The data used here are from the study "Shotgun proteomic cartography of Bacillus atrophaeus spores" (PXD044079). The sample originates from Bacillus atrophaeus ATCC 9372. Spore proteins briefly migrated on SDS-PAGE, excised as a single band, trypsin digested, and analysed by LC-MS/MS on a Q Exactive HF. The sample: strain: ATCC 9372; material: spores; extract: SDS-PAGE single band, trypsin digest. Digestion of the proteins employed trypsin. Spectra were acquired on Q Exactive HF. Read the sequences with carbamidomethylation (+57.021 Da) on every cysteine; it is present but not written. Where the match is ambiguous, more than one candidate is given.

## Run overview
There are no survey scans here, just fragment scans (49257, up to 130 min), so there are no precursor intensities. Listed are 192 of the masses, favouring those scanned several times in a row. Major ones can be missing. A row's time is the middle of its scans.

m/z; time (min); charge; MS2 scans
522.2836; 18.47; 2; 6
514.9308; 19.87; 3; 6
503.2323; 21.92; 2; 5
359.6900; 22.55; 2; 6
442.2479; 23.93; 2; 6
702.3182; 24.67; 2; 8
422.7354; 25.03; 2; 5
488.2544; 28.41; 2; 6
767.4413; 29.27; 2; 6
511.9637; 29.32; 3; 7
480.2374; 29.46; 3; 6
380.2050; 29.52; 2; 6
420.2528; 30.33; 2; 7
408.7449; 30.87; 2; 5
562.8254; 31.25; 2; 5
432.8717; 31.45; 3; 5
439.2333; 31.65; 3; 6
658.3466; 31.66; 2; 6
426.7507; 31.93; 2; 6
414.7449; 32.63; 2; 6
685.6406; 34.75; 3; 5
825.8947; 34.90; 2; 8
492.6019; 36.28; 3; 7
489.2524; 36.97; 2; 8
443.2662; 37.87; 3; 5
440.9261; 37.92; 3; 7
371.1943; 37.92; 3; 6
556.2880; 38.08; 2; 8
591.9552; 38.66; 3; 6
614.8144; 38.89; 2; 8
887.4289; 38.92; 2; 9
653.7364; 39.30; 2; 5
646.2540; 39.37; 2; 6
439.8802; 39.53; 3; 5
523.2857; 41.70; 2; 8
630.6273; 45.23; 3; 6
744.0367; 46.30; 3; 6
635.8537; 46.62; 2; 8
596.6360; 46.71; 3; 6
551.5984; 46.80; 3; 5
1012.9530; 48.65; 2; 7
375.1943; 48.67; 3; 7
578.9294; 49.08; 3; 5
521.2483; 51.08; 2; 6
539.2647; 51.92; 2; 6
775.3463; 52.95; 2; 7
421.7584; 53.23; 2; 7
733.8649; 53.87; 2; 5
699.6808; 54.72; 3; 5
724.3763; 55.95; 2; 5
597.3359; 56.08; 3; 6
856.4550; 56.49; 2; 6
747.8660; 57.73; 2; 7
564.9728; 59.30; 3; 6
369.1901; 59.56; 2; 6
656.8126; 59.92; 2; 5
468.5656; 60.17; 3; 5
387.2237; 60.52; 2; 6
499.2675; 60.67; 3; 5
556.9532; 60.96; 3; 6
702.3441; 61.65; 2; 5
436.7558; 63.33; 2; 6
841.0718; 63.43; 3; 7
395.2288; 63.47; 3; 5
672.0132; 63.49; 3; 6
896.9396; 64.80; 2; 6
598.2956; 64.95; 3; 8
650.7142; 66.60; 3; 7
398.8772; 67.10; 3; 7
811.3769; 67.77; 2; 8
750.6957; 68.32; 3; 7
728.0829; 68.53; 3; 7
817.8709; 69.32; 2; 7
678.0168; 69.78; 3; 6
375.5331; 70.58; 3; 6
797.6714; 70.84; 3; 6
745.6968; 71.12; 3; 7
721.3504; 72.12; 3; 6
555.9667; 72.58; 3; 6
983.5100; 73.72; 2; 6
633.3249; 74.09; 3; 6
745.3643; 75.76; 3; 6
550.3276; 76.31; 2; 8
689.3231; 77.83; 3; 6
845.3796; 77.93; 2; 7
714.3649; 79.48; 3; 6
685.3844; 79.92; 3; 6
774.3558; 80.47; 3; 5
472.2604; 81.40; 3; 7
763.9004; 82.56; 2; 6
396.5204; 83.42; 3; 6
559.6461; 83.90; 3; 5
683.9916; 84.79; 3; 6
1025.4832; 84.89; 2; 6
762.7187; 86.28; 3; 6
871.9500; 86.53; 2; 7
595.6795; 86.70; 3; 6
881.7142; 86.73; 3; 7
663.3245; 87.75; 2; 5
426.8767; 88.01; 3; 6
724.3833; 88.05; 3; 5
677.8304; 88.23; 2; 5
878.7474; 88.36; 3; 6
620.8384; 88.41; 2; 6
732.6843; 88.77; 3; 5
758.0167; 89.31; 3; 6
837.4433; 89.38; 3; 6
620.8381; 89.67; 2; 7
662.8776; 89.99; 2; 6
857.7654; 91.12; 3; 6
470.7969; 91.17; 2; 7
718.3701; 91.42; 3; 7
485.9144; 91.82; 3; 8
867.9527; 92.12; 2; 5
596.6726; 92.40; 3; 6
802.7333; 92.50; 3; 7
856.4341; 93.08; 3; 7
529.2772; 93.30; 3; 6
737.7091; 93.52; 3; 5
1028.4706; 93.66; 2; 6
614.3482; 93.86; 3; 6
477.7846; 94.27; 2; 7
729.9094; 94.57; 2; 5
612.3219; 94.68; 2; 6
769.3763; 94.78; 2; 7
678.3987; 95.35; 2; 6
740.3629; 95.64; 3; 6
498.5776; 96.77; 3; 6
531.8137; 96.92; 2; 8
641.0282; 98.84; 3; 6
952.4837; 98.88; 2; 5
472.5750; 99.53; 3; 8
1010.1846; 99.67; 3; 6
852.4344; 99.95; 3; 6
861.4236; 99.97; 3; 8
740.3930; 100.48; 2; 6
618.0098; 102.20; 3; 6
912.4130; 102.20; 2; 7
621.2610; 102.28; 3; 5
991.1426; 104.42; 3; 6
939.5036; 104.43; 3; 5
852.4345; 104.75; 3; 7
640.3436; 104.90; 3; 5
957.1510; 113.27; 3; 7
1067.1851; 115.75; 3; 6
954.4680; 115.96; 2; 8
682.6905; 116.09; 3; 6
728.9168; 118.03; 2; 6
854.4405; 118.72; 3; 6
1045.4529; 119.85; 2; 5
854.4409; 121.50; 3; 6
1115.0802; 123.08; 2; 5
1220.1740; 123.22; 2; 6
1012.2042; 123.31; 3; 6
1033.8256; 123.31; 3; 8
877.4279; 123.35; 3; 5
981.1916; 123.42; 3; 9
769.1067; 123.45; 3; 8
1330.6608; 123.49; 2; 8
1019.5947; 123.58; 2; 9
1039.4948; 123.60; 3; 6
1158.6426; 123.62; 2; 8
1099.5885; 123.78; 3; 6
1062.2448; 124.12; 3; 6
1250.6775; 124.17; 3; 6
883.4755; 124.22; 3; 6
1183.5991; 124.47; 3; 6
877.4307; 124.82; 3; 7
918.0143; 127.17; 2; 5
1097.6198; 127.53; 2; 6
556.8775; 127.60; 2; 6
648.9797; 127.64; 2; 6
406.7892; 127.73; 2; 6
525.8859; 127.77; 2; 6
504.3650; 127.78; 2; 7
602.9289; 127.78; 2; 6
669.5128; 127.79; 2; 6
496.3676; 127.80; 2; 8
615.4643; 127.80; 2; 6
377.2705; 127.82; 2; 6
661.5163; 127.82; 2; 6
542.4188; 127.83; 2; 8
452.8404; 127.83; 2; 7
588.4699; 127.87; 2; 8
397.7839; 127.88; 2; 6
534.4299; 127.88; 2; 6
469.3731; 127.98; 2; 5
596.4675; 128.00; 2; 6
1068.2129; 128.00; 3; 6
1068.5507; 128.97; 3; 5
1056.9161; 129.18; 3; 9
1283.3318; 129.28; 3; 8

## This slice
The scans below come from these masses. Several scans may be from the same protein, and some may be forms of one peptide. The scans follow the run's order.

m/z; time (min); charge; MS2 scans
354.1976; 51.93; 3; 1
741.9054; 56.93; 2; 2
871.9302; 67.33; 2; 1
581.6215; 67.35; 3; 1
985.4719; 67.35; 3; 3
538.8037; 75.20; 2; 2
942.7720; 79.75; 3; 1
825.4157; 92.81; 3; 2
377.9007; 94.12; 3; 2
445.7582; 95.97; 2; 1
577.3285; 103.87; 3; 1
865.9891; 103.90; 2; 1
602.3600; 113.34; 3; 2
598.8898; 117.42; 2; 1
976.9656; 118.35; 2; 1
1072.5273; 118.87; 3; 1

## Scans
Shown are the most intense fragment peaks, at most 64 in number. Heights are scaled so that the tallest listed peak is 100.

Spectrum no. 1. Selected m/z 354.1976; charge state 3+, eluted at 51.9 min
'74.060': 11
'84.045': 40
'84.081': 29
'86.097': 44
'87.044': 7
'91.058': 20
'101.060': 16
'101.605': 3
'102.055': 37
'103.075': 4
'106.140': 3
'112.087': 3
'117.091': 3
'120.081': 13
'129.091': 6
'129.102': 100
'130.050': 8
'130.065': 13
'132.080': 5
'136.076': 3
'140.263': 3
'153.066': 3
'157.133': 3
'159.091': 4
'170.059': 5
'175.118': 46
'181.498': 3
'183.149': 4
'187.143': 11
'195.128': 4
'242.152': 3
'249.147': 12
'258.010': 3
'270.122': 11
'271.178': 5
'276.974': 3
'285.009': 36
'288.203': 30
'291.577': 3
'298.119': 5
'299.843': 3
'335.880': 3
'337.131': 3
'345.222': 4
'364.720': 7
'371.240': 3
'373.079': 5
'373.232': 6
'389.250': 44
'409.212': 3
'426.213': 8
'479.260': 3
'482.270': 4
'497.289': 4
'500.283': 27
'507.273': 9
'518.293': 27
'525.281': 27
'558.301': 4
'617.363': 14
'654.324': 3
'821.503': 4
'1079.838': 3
Top hit: EWKVETIR (99%)
Source protein: Endoglucanase (BATR1942_02720, A0ABM5LUB2)
Assignments: 74.060 imm. T, 84.045 imm. E-H2O, 84.081 imm. K-NH3, 86.097 imm. L/I, 102.055 a1, 112.087 imm. R-NH3, 159.091 imm. W, 175.118 y1, 195.128 y3++, 271.178 y2-NH3, 288.203 y2, 298.119 b2-H2O, 364.720 y6-NH3++, 371.240 y3-H2O, 373.232 y6++, 389.250 y3, 426.213 b3-H2O, 500.283 y4-H2O, 518.293 y4, 525.281 b4-H2O, 617.363 y5, 654.324 b5-H2O

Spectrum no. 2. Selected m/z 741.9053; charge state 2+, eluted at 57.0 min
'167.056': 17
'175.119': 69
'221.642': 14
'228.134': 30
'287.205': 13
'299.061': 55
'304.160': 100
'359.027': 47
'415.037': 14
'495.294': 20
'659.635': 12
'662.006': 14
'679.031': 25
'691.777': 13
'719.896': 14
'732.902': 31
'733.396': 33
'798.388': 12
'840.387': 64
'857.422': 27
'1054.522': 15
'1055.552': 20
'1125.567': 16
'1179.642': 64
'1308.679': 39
Top hit: GGLIATLPGRNEER (90%)
Source protein: Endoglucanase (BATR1942_02720, A0ABM5LUB2)
Assignments: 175.119 y1, 228.134 b3, 304.160 y2, 495.294 b6-H2O, 732.902 parent-H2O++, 733.396 parent-NH3++, 840.387 y7-NH3, 857.422 y7, 1054.522 y9-NH3, 1125.567 y10-NH3, 1179.642 b12, 1308.679 b13

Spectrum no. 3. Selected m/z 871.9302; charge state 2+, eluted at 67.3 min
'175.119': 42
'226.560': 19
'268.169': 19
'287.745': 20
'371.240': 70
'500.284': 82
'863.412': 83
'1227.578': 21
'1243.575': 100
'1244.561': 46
Top hit: NQENMEIRLDEPVR (60%); none of these (40%)
Source protein: Endoglucanase (BATR1942_02720, A0ABM5LUB2), if the peptide is right
Assignments: 175.119 y1, 371.240 y3, 500.284 y4, 863.412 parent-NH3++, 1243.575 b10

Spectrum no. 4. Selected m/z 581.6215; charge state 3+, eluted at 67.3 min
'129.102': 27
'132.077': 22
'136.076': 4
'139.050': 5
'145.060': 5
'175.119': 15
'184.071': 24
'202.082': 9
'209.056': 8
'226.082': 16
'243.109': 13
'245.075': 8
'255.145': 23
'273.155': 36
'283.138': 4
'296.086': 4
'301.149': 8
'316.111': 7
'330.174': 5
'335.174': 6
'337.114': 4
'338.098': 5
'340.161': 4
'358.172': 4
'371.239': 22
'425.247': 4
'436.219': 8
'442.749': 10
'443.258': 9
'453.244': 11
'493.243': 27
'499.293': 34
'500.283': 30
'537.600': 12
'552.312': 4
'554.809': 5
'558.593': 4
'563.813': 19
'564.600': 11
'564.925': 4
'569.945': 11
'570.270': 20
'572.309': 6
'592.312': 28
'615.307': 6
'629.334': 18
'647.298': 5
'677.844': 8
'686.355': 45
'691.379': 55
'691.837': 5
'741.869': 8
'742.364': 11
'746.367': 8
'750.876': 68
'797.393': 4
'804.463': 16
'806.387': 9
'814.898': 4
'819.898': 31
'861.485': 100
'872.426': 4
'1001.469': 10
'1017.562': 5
Top hit: NQENMEIRLDEPVR (99%)
Source protein: Endoglucanase (BATR1942_02720, A0ABM5LUB2)
Assignments: 175.119 y1, 226.082 b2-NH3, 243.109 b2, 371.239 y3, 442.749 y7++, 499.293 y8++, 500.283 y4, 554.809 y9-H2O++, 563.813 y9++, 615.307 y5, 629.334 y10++, 677.844 y11-NH3++, 686.355 y11++, 741.869 y12-H2O++, 742.364 y12-NH3++, 750.876 y12++, 806.387 y13-NH3++, 814.898 y13++
Another precursor seems to contribute: GSGVGIVVGTGMK, 2+, precursor 581.32. Ions: 145.060 b2, 202.082 b3, 301.149 b4, 335.174 y3, 358.172 b5, 436.219 y4, 493.243 y5, 592.312 y6, 691.379 y7, 804.463 y8, 861.485 y9

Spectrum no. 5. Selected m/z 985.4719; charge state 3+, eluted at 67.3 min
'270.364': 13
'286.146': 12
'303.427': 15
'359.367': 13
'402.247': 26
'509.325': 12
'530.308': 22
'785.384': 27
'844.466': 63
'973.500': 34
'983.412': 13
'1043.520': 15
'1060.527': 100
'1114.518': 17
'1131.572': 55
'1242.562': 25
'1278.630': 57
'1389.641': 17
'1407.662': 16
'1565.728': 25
Top hit: KQNQQSASGQGQFGTEFASETNVQQVR (90%)
Source protein: Small, acid-soluble spore protein gamma-type (BATR1942_01900, A0ABN3Z8U3)
Assignments: 402.247 y3, 530.308 y4, 785.384 b7, 844.466 y7, 973.500 y8, 1043.520 y9-NH3, 1060.527 y9, 1114.518 b11, 1131.572 y10, 1242.562 b12, 1278.630 y11, 1389.641 b13, 1407.662 y12, 1565.728 y14

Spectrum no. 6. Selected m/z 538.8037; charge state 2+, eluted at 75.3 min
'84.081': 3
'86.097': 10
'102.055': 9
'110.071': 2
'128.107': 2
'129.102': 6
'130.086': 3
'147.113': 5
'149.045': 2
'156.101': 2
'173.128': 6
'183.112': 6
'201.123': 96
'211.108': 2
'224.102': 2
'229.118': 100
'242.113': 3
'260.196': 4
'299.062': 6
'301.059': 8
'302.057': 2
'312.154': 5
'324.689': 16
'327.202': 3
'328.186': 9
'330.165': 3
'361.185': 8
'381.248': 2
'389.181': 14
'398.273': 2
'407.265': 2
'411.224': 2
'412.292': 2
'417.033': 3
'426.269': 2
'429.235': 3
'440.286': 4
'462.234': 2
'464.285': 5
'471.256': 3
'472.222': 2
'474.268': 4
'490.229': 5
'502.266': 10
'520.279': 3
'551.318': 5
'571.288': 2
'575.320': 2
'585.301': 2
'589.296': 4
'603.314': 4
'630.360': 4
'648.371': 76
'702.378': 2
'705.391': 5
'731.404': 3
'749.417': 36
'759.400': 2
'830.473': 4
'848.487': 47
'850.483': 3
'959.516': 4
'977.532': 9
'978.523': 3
Top hit: VEVTPSGFIK (99%)
Source protein: Endoglucanase (BATR1942_02720, A0ABM5LUB2)
Assignments: 84.081 imm. K-NH3, 86.097 imm. L/I, 102.055 imm. E, 129.102 y1-H2O, 130.086 y1-NH3, 147.113 y1, 201.123 a2, 211.108 b2-H2O, 224.102 int. PSG-H2O, 229.118 b2, 242.113 int. PSG, 260.196 y2, 312.154 int. EVT-H2O, 324.689 y6++, 328.186 b3, 330.165 int. EVT, 389.181 int. PSGF, 407.265 y3, 411.224 b4-H2O, 429.235 b4, 464.285 y4, 502.266 int. PSGFI, 551.318 y5, 630.360 y6-H2O, 648.371 y6, 731.404 y7-H2O, 749.417 y7, 830.473 y8-H2O, 848.487 y8, 959.516 y9-H2O, 977.532 y9

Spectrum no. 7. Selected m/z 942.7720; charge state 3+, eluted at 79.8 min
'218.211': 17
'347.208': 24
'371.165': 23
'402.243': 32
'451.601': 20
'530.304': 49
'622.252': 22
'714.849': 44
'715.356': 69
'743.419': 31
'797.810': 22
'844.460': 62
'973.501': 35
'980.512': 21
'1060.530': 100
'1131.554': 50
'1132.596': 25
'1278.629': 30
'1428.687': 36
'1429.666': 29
Against scan 5, the neutral mass is about 128.10 Da lighter. Shared peaks include scan 5's y3, y4, y7, y8, y9, y10 and y11.
Top hit: QNQQSASGQGQFGTEFASETNVQQVR (90%)
Source protein: Small, acid-soluble spore protein gamma-type (BATR1942_01900, A0ABN3Z8U3)
Assignments: 371.165 b3, 402.243 y3, 530.304 y4, 743.419 y6, 844.460 y7, 973.501 y8, 1060.530 y9, 1131.554 y10, 1278.629 y11

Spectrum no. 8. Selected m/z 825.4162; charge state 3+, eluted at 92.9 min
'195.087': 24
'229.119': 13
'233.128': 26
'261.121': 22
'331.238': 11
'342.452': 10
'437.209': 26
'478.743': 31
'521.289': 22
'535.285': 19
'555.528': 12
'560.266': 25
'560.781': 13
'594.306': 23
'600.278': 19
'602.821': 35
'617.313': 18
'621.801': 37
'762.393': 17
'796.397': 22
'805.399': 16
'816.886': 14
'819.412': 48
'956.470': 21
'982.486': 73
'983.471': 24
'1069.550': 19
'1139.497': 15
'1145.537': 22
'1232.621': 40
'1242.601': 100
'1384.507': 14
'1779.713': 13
Top hit: HGIEYKLDIYPYYGSDASAAIK (99%)
Source protein: Endoglucanase (BATR1942_02720, A0ABM5LUB2)
Assignments: 195.087 b2, 229.119 int. LD, 233.128 int. YP-CO, 261.121 int. YP, 331.238 y3, 437.209 b4, 478.743 b8++, 535.285 b9++, 600.278 b5, 621.801 y12++, 762.393 y8, 819.412 y9, 956.470 b8, 982.486 y10, 1069.550 b9, 1145.537 y11, 1232.621 b10, 1242.601 y12

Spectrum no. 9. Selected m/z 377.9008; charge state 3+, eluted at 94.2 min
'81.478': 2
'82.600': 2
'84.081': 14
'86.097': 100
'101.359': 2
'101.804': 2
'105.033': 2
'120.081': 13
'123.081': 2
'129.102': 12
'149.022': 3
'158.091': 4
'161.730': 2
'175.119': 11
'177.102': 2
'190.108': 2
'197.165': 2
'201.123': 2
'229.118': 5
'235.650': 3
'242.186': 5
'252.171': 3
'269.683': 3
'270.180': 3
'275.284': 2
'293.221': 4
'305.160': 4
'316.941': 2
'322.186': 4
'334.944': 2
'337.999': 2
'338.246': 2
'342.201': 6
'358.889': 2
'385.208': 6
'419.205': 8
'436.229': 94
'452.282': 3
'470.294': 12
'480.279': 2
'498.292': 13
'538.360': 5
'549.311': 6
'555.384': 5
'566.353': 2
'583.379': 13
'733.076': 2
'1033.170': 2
Top hit: LKIDLIGGFR (99%)
Source protein: Endoglucanase (BATR1942_02720, A0ABM5LUB2)
Assignments: 84.081 imm. K-NH3, 86.097 imm. L/I, 120.081 imm. F, 158.091 y1-NH3, 175.119 y1, 190.108 y3++, 201.123 int. ID-CO, 229.118 int. ID, 235.650 b4++, 242.186 b2, 305.160 y2-NH3, 322.186 y2, 338.246 b3-NH3, 342.201 int. IDL, 419.205 y4-NH3, 436.229 y4, 452.282 b4-H2O, 470.294 b4, 549.311 y5, 555.384 a5, 566.353 b5-NH3, 583.379 b5

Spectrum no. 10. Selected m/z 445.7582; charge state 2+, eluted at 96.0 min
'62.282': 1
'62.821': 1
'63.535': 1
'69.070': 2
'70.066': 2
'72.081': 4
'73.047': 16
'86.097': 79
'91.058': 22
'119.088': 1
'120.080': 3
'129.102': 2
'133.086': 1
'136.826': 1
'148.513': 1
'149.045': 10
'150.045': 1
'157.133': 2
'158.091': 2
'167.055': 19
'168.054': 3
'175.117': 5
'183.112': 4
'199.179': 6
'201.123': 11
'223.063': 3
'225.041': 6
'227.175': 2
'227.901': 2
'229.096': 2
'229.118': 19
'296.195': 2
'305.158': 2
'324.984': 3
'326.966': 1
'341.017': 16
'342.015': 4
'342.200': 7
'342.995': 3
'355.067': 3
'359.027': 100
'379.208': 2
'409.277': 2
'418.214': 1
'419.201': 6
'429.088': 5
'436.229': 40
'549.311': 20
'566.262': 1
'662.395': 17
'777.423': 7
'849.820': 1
Against scan 9, the neutral mass is about 241.18 Da lighter. Recurring here: that scan's y1, y4 and y5. Moved by the same mass: scan 9's b4 to 229.118 (b2 here), b5 to 342.200 (b3 here).
Top hit: IDLIGGFR (99%)
Source protein: Endoglucanase (BATR1942_02720, A0ABM5LUB2)
Assignments: 86.097 imm. L/I, 120.080 imm. F, 158.091 y1-NH3, 175.117 y1, 199.179 int. LI-CO, 201.123 a2, 227.175 int. LI, 229.118 b2, 305.158 y2-NH3, 342.200 b3, 379.208 y3, 419.201 y4-NH3, 436.229 y4, 549.311 y5, 662.395 y6, 777.423 y7

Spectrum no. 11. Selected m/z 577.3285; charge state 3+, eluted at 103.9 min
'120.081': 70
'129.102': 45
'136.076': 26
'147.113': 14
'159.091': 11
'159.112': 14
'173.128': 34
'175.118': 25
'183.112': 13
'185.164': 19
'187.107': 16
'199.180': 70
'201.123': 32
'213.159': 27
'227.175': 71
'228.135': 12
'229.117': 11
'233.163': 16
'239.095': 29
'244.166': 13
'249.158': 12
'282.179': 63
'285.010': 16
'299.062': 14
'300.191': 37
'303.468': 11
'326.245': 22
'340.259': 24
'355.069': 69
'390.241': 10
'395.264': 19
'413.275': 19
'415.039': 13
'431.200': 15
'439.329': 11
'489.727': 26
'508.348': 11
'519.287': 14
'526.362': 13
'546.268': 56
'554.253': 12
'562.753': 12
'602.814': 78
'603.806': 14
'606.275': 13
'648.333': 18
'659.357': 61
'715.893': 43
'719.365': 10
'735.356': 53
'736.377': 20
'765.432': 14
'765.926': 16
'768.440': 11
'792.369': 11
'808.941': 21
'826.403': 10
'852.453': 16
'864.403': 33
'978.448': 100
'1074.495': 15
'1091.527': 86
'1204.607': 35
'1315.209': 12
Top hit: LSVLLLLNESEESKR (99%)
Source protein: Hut operon positive regulatory protein (hutP, A0ABM5M2Q0)
Assignments: 159.112 int. SV-CO, 173.128 a2, 175.118 y1, 183.112 b2-H2O, 185.164 int. VL-CO, 187.107 int. SV, 199.180 int. LL-CO, 201.123 b2, 213.159 int. VL, 227.175 int. LL, 228.135 int. LN, 282.179 b3-H2O, 300.191 b3, 326.245 int. VLL, 340.259 int. LLL, 390.241 y3, 395.264 b4-H2O, 413.275 b4, 439.329 int. VLLL, 489.727 y8++, 508.348 b5-H2O, 519.287 y4, 526.362 b5, 546.268 y9++, 602.814 y10++, 648.333 y5, 659.357 y11++, 715.893 y12++, 735.356 y6, 765.432 y13++, 808.941 y14++, 864.403 y7, 978.448 y8, 1074.495 y9-NH3, 1091.527 y9, 1204.607 y10

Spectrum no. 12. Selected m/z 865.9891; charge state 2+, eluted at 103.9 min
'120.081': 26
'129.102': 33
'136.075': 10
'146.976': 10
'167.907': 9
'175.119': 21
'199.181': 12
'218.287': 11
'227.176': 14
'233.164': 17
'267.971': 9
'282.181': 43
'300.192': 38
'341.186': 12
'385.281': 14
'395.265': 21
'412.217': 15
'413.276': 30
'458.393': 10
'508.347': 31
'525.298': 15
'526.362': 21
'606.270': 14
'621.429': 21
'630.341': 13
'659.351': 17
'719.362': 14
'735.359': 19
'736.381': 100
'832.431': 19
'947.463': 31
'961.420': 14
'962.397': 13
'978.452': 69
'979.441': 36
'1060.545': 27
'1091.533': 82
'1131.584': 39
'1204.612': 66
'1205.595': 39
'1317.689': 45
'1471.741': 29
Top hit: LSVLLLLNESEESKR with an M+1 precursor (99%)
Source protein: Hut operon positive regulatory protein (hutP, A0ABM5M2Q0)
Assignments: 175.119 y1, 199.181 int. LL-CO, 227.176 int. LL, 282.181 b3-H2O, 300.192 b3, 385.281 a4, 395.265 b4-H2O, 413.276 b4, 508.347 b5-H2O, 526.362 b5, 621.429 b6-H2O, 659.351 y11++, 735.359 y6, 961.420 y8-NH3, 978.452 y8, 1091.533 y9, 1204.612 y10, 1317.689 y11

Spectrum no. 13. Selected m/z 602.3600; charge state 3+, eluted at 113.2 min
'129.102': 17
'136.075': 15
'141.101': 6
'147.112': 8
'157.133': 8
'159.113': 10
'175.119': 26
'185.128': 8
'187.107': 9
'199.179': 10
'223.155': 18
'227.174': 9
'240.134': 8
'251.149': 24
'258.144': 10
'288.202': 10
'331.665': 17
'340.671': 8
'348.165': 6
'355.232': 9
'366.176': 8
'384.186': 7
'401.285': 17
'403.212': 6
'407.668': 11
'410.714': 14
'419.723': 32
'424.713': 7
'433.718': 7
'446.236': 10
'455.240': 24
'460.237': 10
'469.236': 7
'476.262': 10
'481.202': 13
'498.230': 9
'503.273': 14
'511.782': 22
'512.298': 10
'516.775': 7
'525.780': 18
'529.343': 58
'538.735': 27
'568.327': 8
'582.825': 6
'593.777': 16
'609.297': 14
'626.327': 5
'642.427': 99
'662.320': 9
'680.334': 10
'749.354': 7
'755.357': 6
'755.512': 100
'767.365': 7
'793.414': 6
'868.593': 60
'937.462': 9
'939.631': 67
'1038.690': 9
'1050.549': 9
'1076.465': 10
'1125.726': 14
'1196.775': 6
Top hit: HLDDKASVALLLQLIR (99%)
Source protein: Endoglucanase (BATR1942_02720, A0ABM5LUB2)
Assignments: 157.133 int. AL-CO, 159.113 int. SV-CO, 175.119 y1, 185.128 int. AL, 187.107 int. SV, 199.179 int. LL-CO, 223.155 a2, 227.174 int. LL, 240.134 int. ASV-H2O, 251.149 b2, 258.144 int. ASV, 288.202 y2, 331.665 b6-H2O++, 340.671 b6++, 348.165 b3-H2O, 355.232 int. LLQ, 366.176 b3, 384.186 b7++, 401.285 y3, 424.713 b8-H2O++, 433.718 b8++, 460.237 b9-H2O++, 469.236 b9++, 481.202 b4, 516.775 b10-H2O++, 525.780 b10++, 529.343 y4, 609.297 b5, 642.427 y5, 662.320 b6-H2O, 680.334 b6, 749.354 b7-H2O, 755.512 y6, 767.365 b7, 868.593 y7, 937.462 b9, 939.631 y8, 1038.690 y9, 1050.549 b10, 1125.726 y10, 1196.775 y11

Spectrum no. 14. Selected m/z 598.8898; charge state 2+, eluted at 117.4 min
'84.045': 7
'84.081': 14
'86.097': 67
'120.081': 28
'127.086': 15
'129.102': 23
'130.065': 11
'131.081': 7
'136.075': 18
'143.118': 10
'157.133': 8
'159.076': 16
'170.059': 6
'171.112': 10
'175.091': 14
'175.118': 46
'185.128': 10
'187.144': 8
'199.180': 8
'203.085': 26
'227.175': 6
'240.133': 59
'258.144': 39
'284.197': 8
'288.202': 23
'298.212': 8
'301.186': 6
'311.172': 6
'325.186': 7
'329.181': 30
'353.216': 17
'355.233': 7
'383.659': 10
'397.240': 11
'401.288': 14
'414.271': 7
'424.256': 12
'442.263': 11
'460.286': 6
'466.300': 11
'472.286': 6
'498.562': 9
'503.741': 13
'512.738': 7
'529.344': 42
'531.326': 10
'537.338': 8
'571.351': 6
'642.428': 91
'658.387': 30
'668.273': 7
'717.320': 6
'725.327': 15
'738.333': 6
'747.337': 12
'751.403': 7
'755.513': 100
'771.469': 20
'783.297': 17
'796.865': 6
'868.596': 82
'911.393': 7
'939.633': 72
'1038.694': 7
Against scan 13, the neutral mass is about 608.29 Da lighter. The peaks in common include scan 13's y2, y3, y4, y5, y6, y7, y8 and y9. Moved by the same mass: scan 13's b7 to 159.076 (b2 here), b10 to 442.263 (b5 here).
Top hit: ASVALLLQLIR (99%)
Source protein: Endoglucanase (BATR1942_02720, A0ABM5LUB2)
Assignments: 84.045 imm. Q-NH3, 86.097 imm. L/I, 131.081 a2, 143.118 int. VA-CO, 157.133 int. AL-CO, 159.076 b2, 171.112 int. VA, 175.118 y1, 185.128 int. AL, 199.180 int. LL-CO, 227.175 int. LL, 240.133 b3-H2O, 258.144 b3, 284.197 int. VAL, 288.202 y2, 298.212 int. ALL, 301.186 a4, 311.172 b4-H2O, 329.181 b4, 355.233 int. LLQ, 401.288 y3, 414.271 a5, 424.256 b5-H2O, 442.263 b5, 529.344 y4, 537.338 b6-H2O, 642.428 y5, 755.513 y6, 868.596 y7, 939.633 y8, 1038.694 y9

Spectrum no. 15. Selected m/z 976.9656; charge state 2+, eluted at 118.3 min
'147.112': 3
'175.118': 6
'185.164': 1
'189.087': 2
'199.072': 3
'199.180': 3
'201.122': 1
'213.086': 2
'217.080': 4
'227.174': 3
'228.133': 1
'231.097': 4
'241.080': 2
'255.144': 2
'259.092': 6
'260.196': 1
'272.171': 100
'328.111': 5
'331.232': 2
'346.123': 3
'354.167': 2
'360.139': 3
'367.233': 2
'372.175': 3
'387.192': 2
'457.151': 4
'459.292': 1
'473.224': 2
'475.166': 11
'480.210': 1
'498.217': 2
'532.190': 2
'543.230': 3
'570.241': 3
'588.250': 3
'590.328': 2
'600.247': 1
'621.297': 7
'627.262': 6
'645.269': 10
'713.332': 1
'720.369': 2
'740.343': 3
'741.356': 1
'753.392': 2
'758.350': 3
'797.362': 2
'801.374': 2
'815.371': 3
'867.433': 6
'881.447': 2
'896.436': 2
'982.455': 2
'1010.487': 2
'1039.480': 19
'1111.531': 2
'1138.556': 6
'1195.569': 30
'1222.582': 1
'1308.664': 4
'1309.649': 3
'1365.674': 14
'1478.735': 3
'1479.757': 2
Top hit: DTEELGIGVGDFVSFDPR (99%)
Source protein: Endoglucanase (BATR1942_02720, A0ABM5LUB2)
Assignments: 175.118 y1, 189.087 a2, 199.072 b2-H2O, 213.086 int. DP, 217.080 b2, 228.133 int. GIG, 231.097 int. TE, 241.080 int. EE-H2O, 255.144 y2-NH3, 259.092 int. EE, 272.171 y2, 328.111 b3-H2O, 346.123 b3, 354.167 int. EEL-H2O, 360.139 int. TEE, 372.175 int. EEL, 387.192 y3, 457.151 b4-H2O, 473.224 int. TEEL, 475.166 b4, 570.241 b5-H2O, 588.250 b5, 621.297 y5, 627.262 b6-H2O, 645.269 b6, 720.369 y6, 740.343 b7-H2O, 758.350 b7, 797.362 b8-H2O, 815.371 b8, 867.433 y7, 896.436 b9-H2O, 982.455 y8, 1039.480 y9, 1138.556 y10, 1195.569 y11, 1308.664 y12, 1365.674 y13

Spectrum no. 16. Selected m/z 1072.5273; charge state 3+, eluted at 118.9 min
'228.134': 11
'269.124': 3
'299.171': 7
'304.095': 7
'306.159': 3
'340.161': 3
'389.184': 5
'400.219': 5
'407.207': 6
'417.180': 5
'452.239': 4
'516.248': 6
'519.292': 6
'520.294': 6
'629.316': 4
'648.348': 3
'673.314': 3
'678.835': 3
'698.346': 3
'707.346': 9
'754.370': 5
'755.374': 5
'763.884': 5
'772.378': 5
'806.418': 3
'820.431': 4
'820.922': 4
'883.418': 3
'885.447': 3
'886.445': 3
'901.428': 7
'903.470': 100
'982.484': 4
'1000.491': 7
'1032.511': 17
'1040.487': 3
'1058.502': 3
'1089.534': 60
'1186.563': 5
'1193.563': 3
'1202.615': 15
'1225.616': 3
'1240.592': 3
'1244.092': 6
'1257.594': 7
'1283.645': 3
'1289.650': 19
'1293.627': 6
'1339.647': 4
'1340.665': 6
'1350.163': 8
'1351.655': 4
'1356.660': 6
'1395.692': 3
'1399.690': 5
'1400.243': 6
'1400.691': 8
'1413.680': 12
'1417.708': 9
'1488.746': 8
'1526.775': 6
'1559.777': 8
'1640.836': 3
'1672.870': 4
Top hit: KGGVIQ[Deamidated]SEGYRESHALYHATM[Oxidation]EALHGVTR with an M+1 precursor (40%); KGGVIQSEGYRESHALYHATM[Oxidation]EALHGVTR with an M+2 precursor (15%); none of these (45%)
The 1 Da shift has two readings: isotope or deamidation.
Source protein: Hut operon positive regulatory protein (hutP, A0ABM5M2Q0), if the peptide is right
Assignments under the best match: 1089.534 y19-NH3++

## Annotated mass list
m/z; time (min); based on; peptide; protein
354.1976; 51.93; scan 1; EWKVETIR; Endoglucanase (A0ABM5LUB2)
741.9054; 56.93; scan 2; GGLIATLPGRNEER; Endoglucanase (A0ABM5LUB2)
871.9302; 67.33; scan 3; NQENMEIRLDEPVR (uncertain); Endoglucanase (A0ABM5LUB2), if the peptide is right
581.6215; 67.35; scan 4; NQENMEIRLDEPVR; Endoglucanase (A0ABM5LUB2)
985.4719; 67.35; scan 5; KQNQQSASGQGQFGTEFASETNVQQVR; Small, acid-soluble spore protein gamma-type (A0ABN3Z8U3)
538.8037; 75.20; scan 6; VEVTPSGFIK; Endoglucanase (A0ABM5LUB2)
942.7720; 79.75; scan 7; QNQQSASGQGQFGTEFASETNVQQVR; Small, acid-soluble spore protein gamma-type (A0ABN3Z8U3)
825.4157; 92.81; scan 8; HGIEYKLDIYPYYGSDASAAIK; Endoglucanase (A0ABM5LUB2)
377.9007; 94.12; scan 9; LKIDLIGGFR; Endoglucanase (A0ABM5LUB2)
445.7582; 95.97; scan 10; IDLIGGFR; Endoglucanase (A0ABM5LUB2)
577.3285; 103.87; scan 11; LSVLLLLNESEESKR; hutP
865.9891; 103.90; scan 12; LSVLLLLNESEESKR with an M+1 precursor; hutP
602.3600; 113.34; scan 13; HLDDKASVALLLQLIR; Endoglucanase (A0ABM5LUB2)
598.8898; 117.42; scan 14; ASVALLLQLIR; Endoglucanase (A0ABM5LUB2)
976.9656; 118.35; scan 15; DTEELGIGVGDFVSFDPR; Endoglucanase (A0ABM5LUB2)
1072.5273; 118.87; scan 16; KGGVIQ[Deamidated]SEGYRESHALYHATM[Oxidation]EALHGVTR with an M+1 precursor (only a guess); hutP, if the peptide is right

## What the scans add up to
- Scans 1, 2, 4, 6, 8, 9, 10, 13, 14 and 15: 10 peptides of Endoglucanase (BATR1942_02720, A0ABM5LUB2). These scans cover residues 37-44, 48-61, 85-94, 136-149, 153-180, 183-198 and 281-302 of its 346 residues. Scan 3 may belong here too.
- Scans 5 and 7: 2 peptides of Small, acid-soluble spore protein gamma-type (BATR1942_01900, A0ABN3Z8U3). These scans cover residues 15-41 of its 82 residues.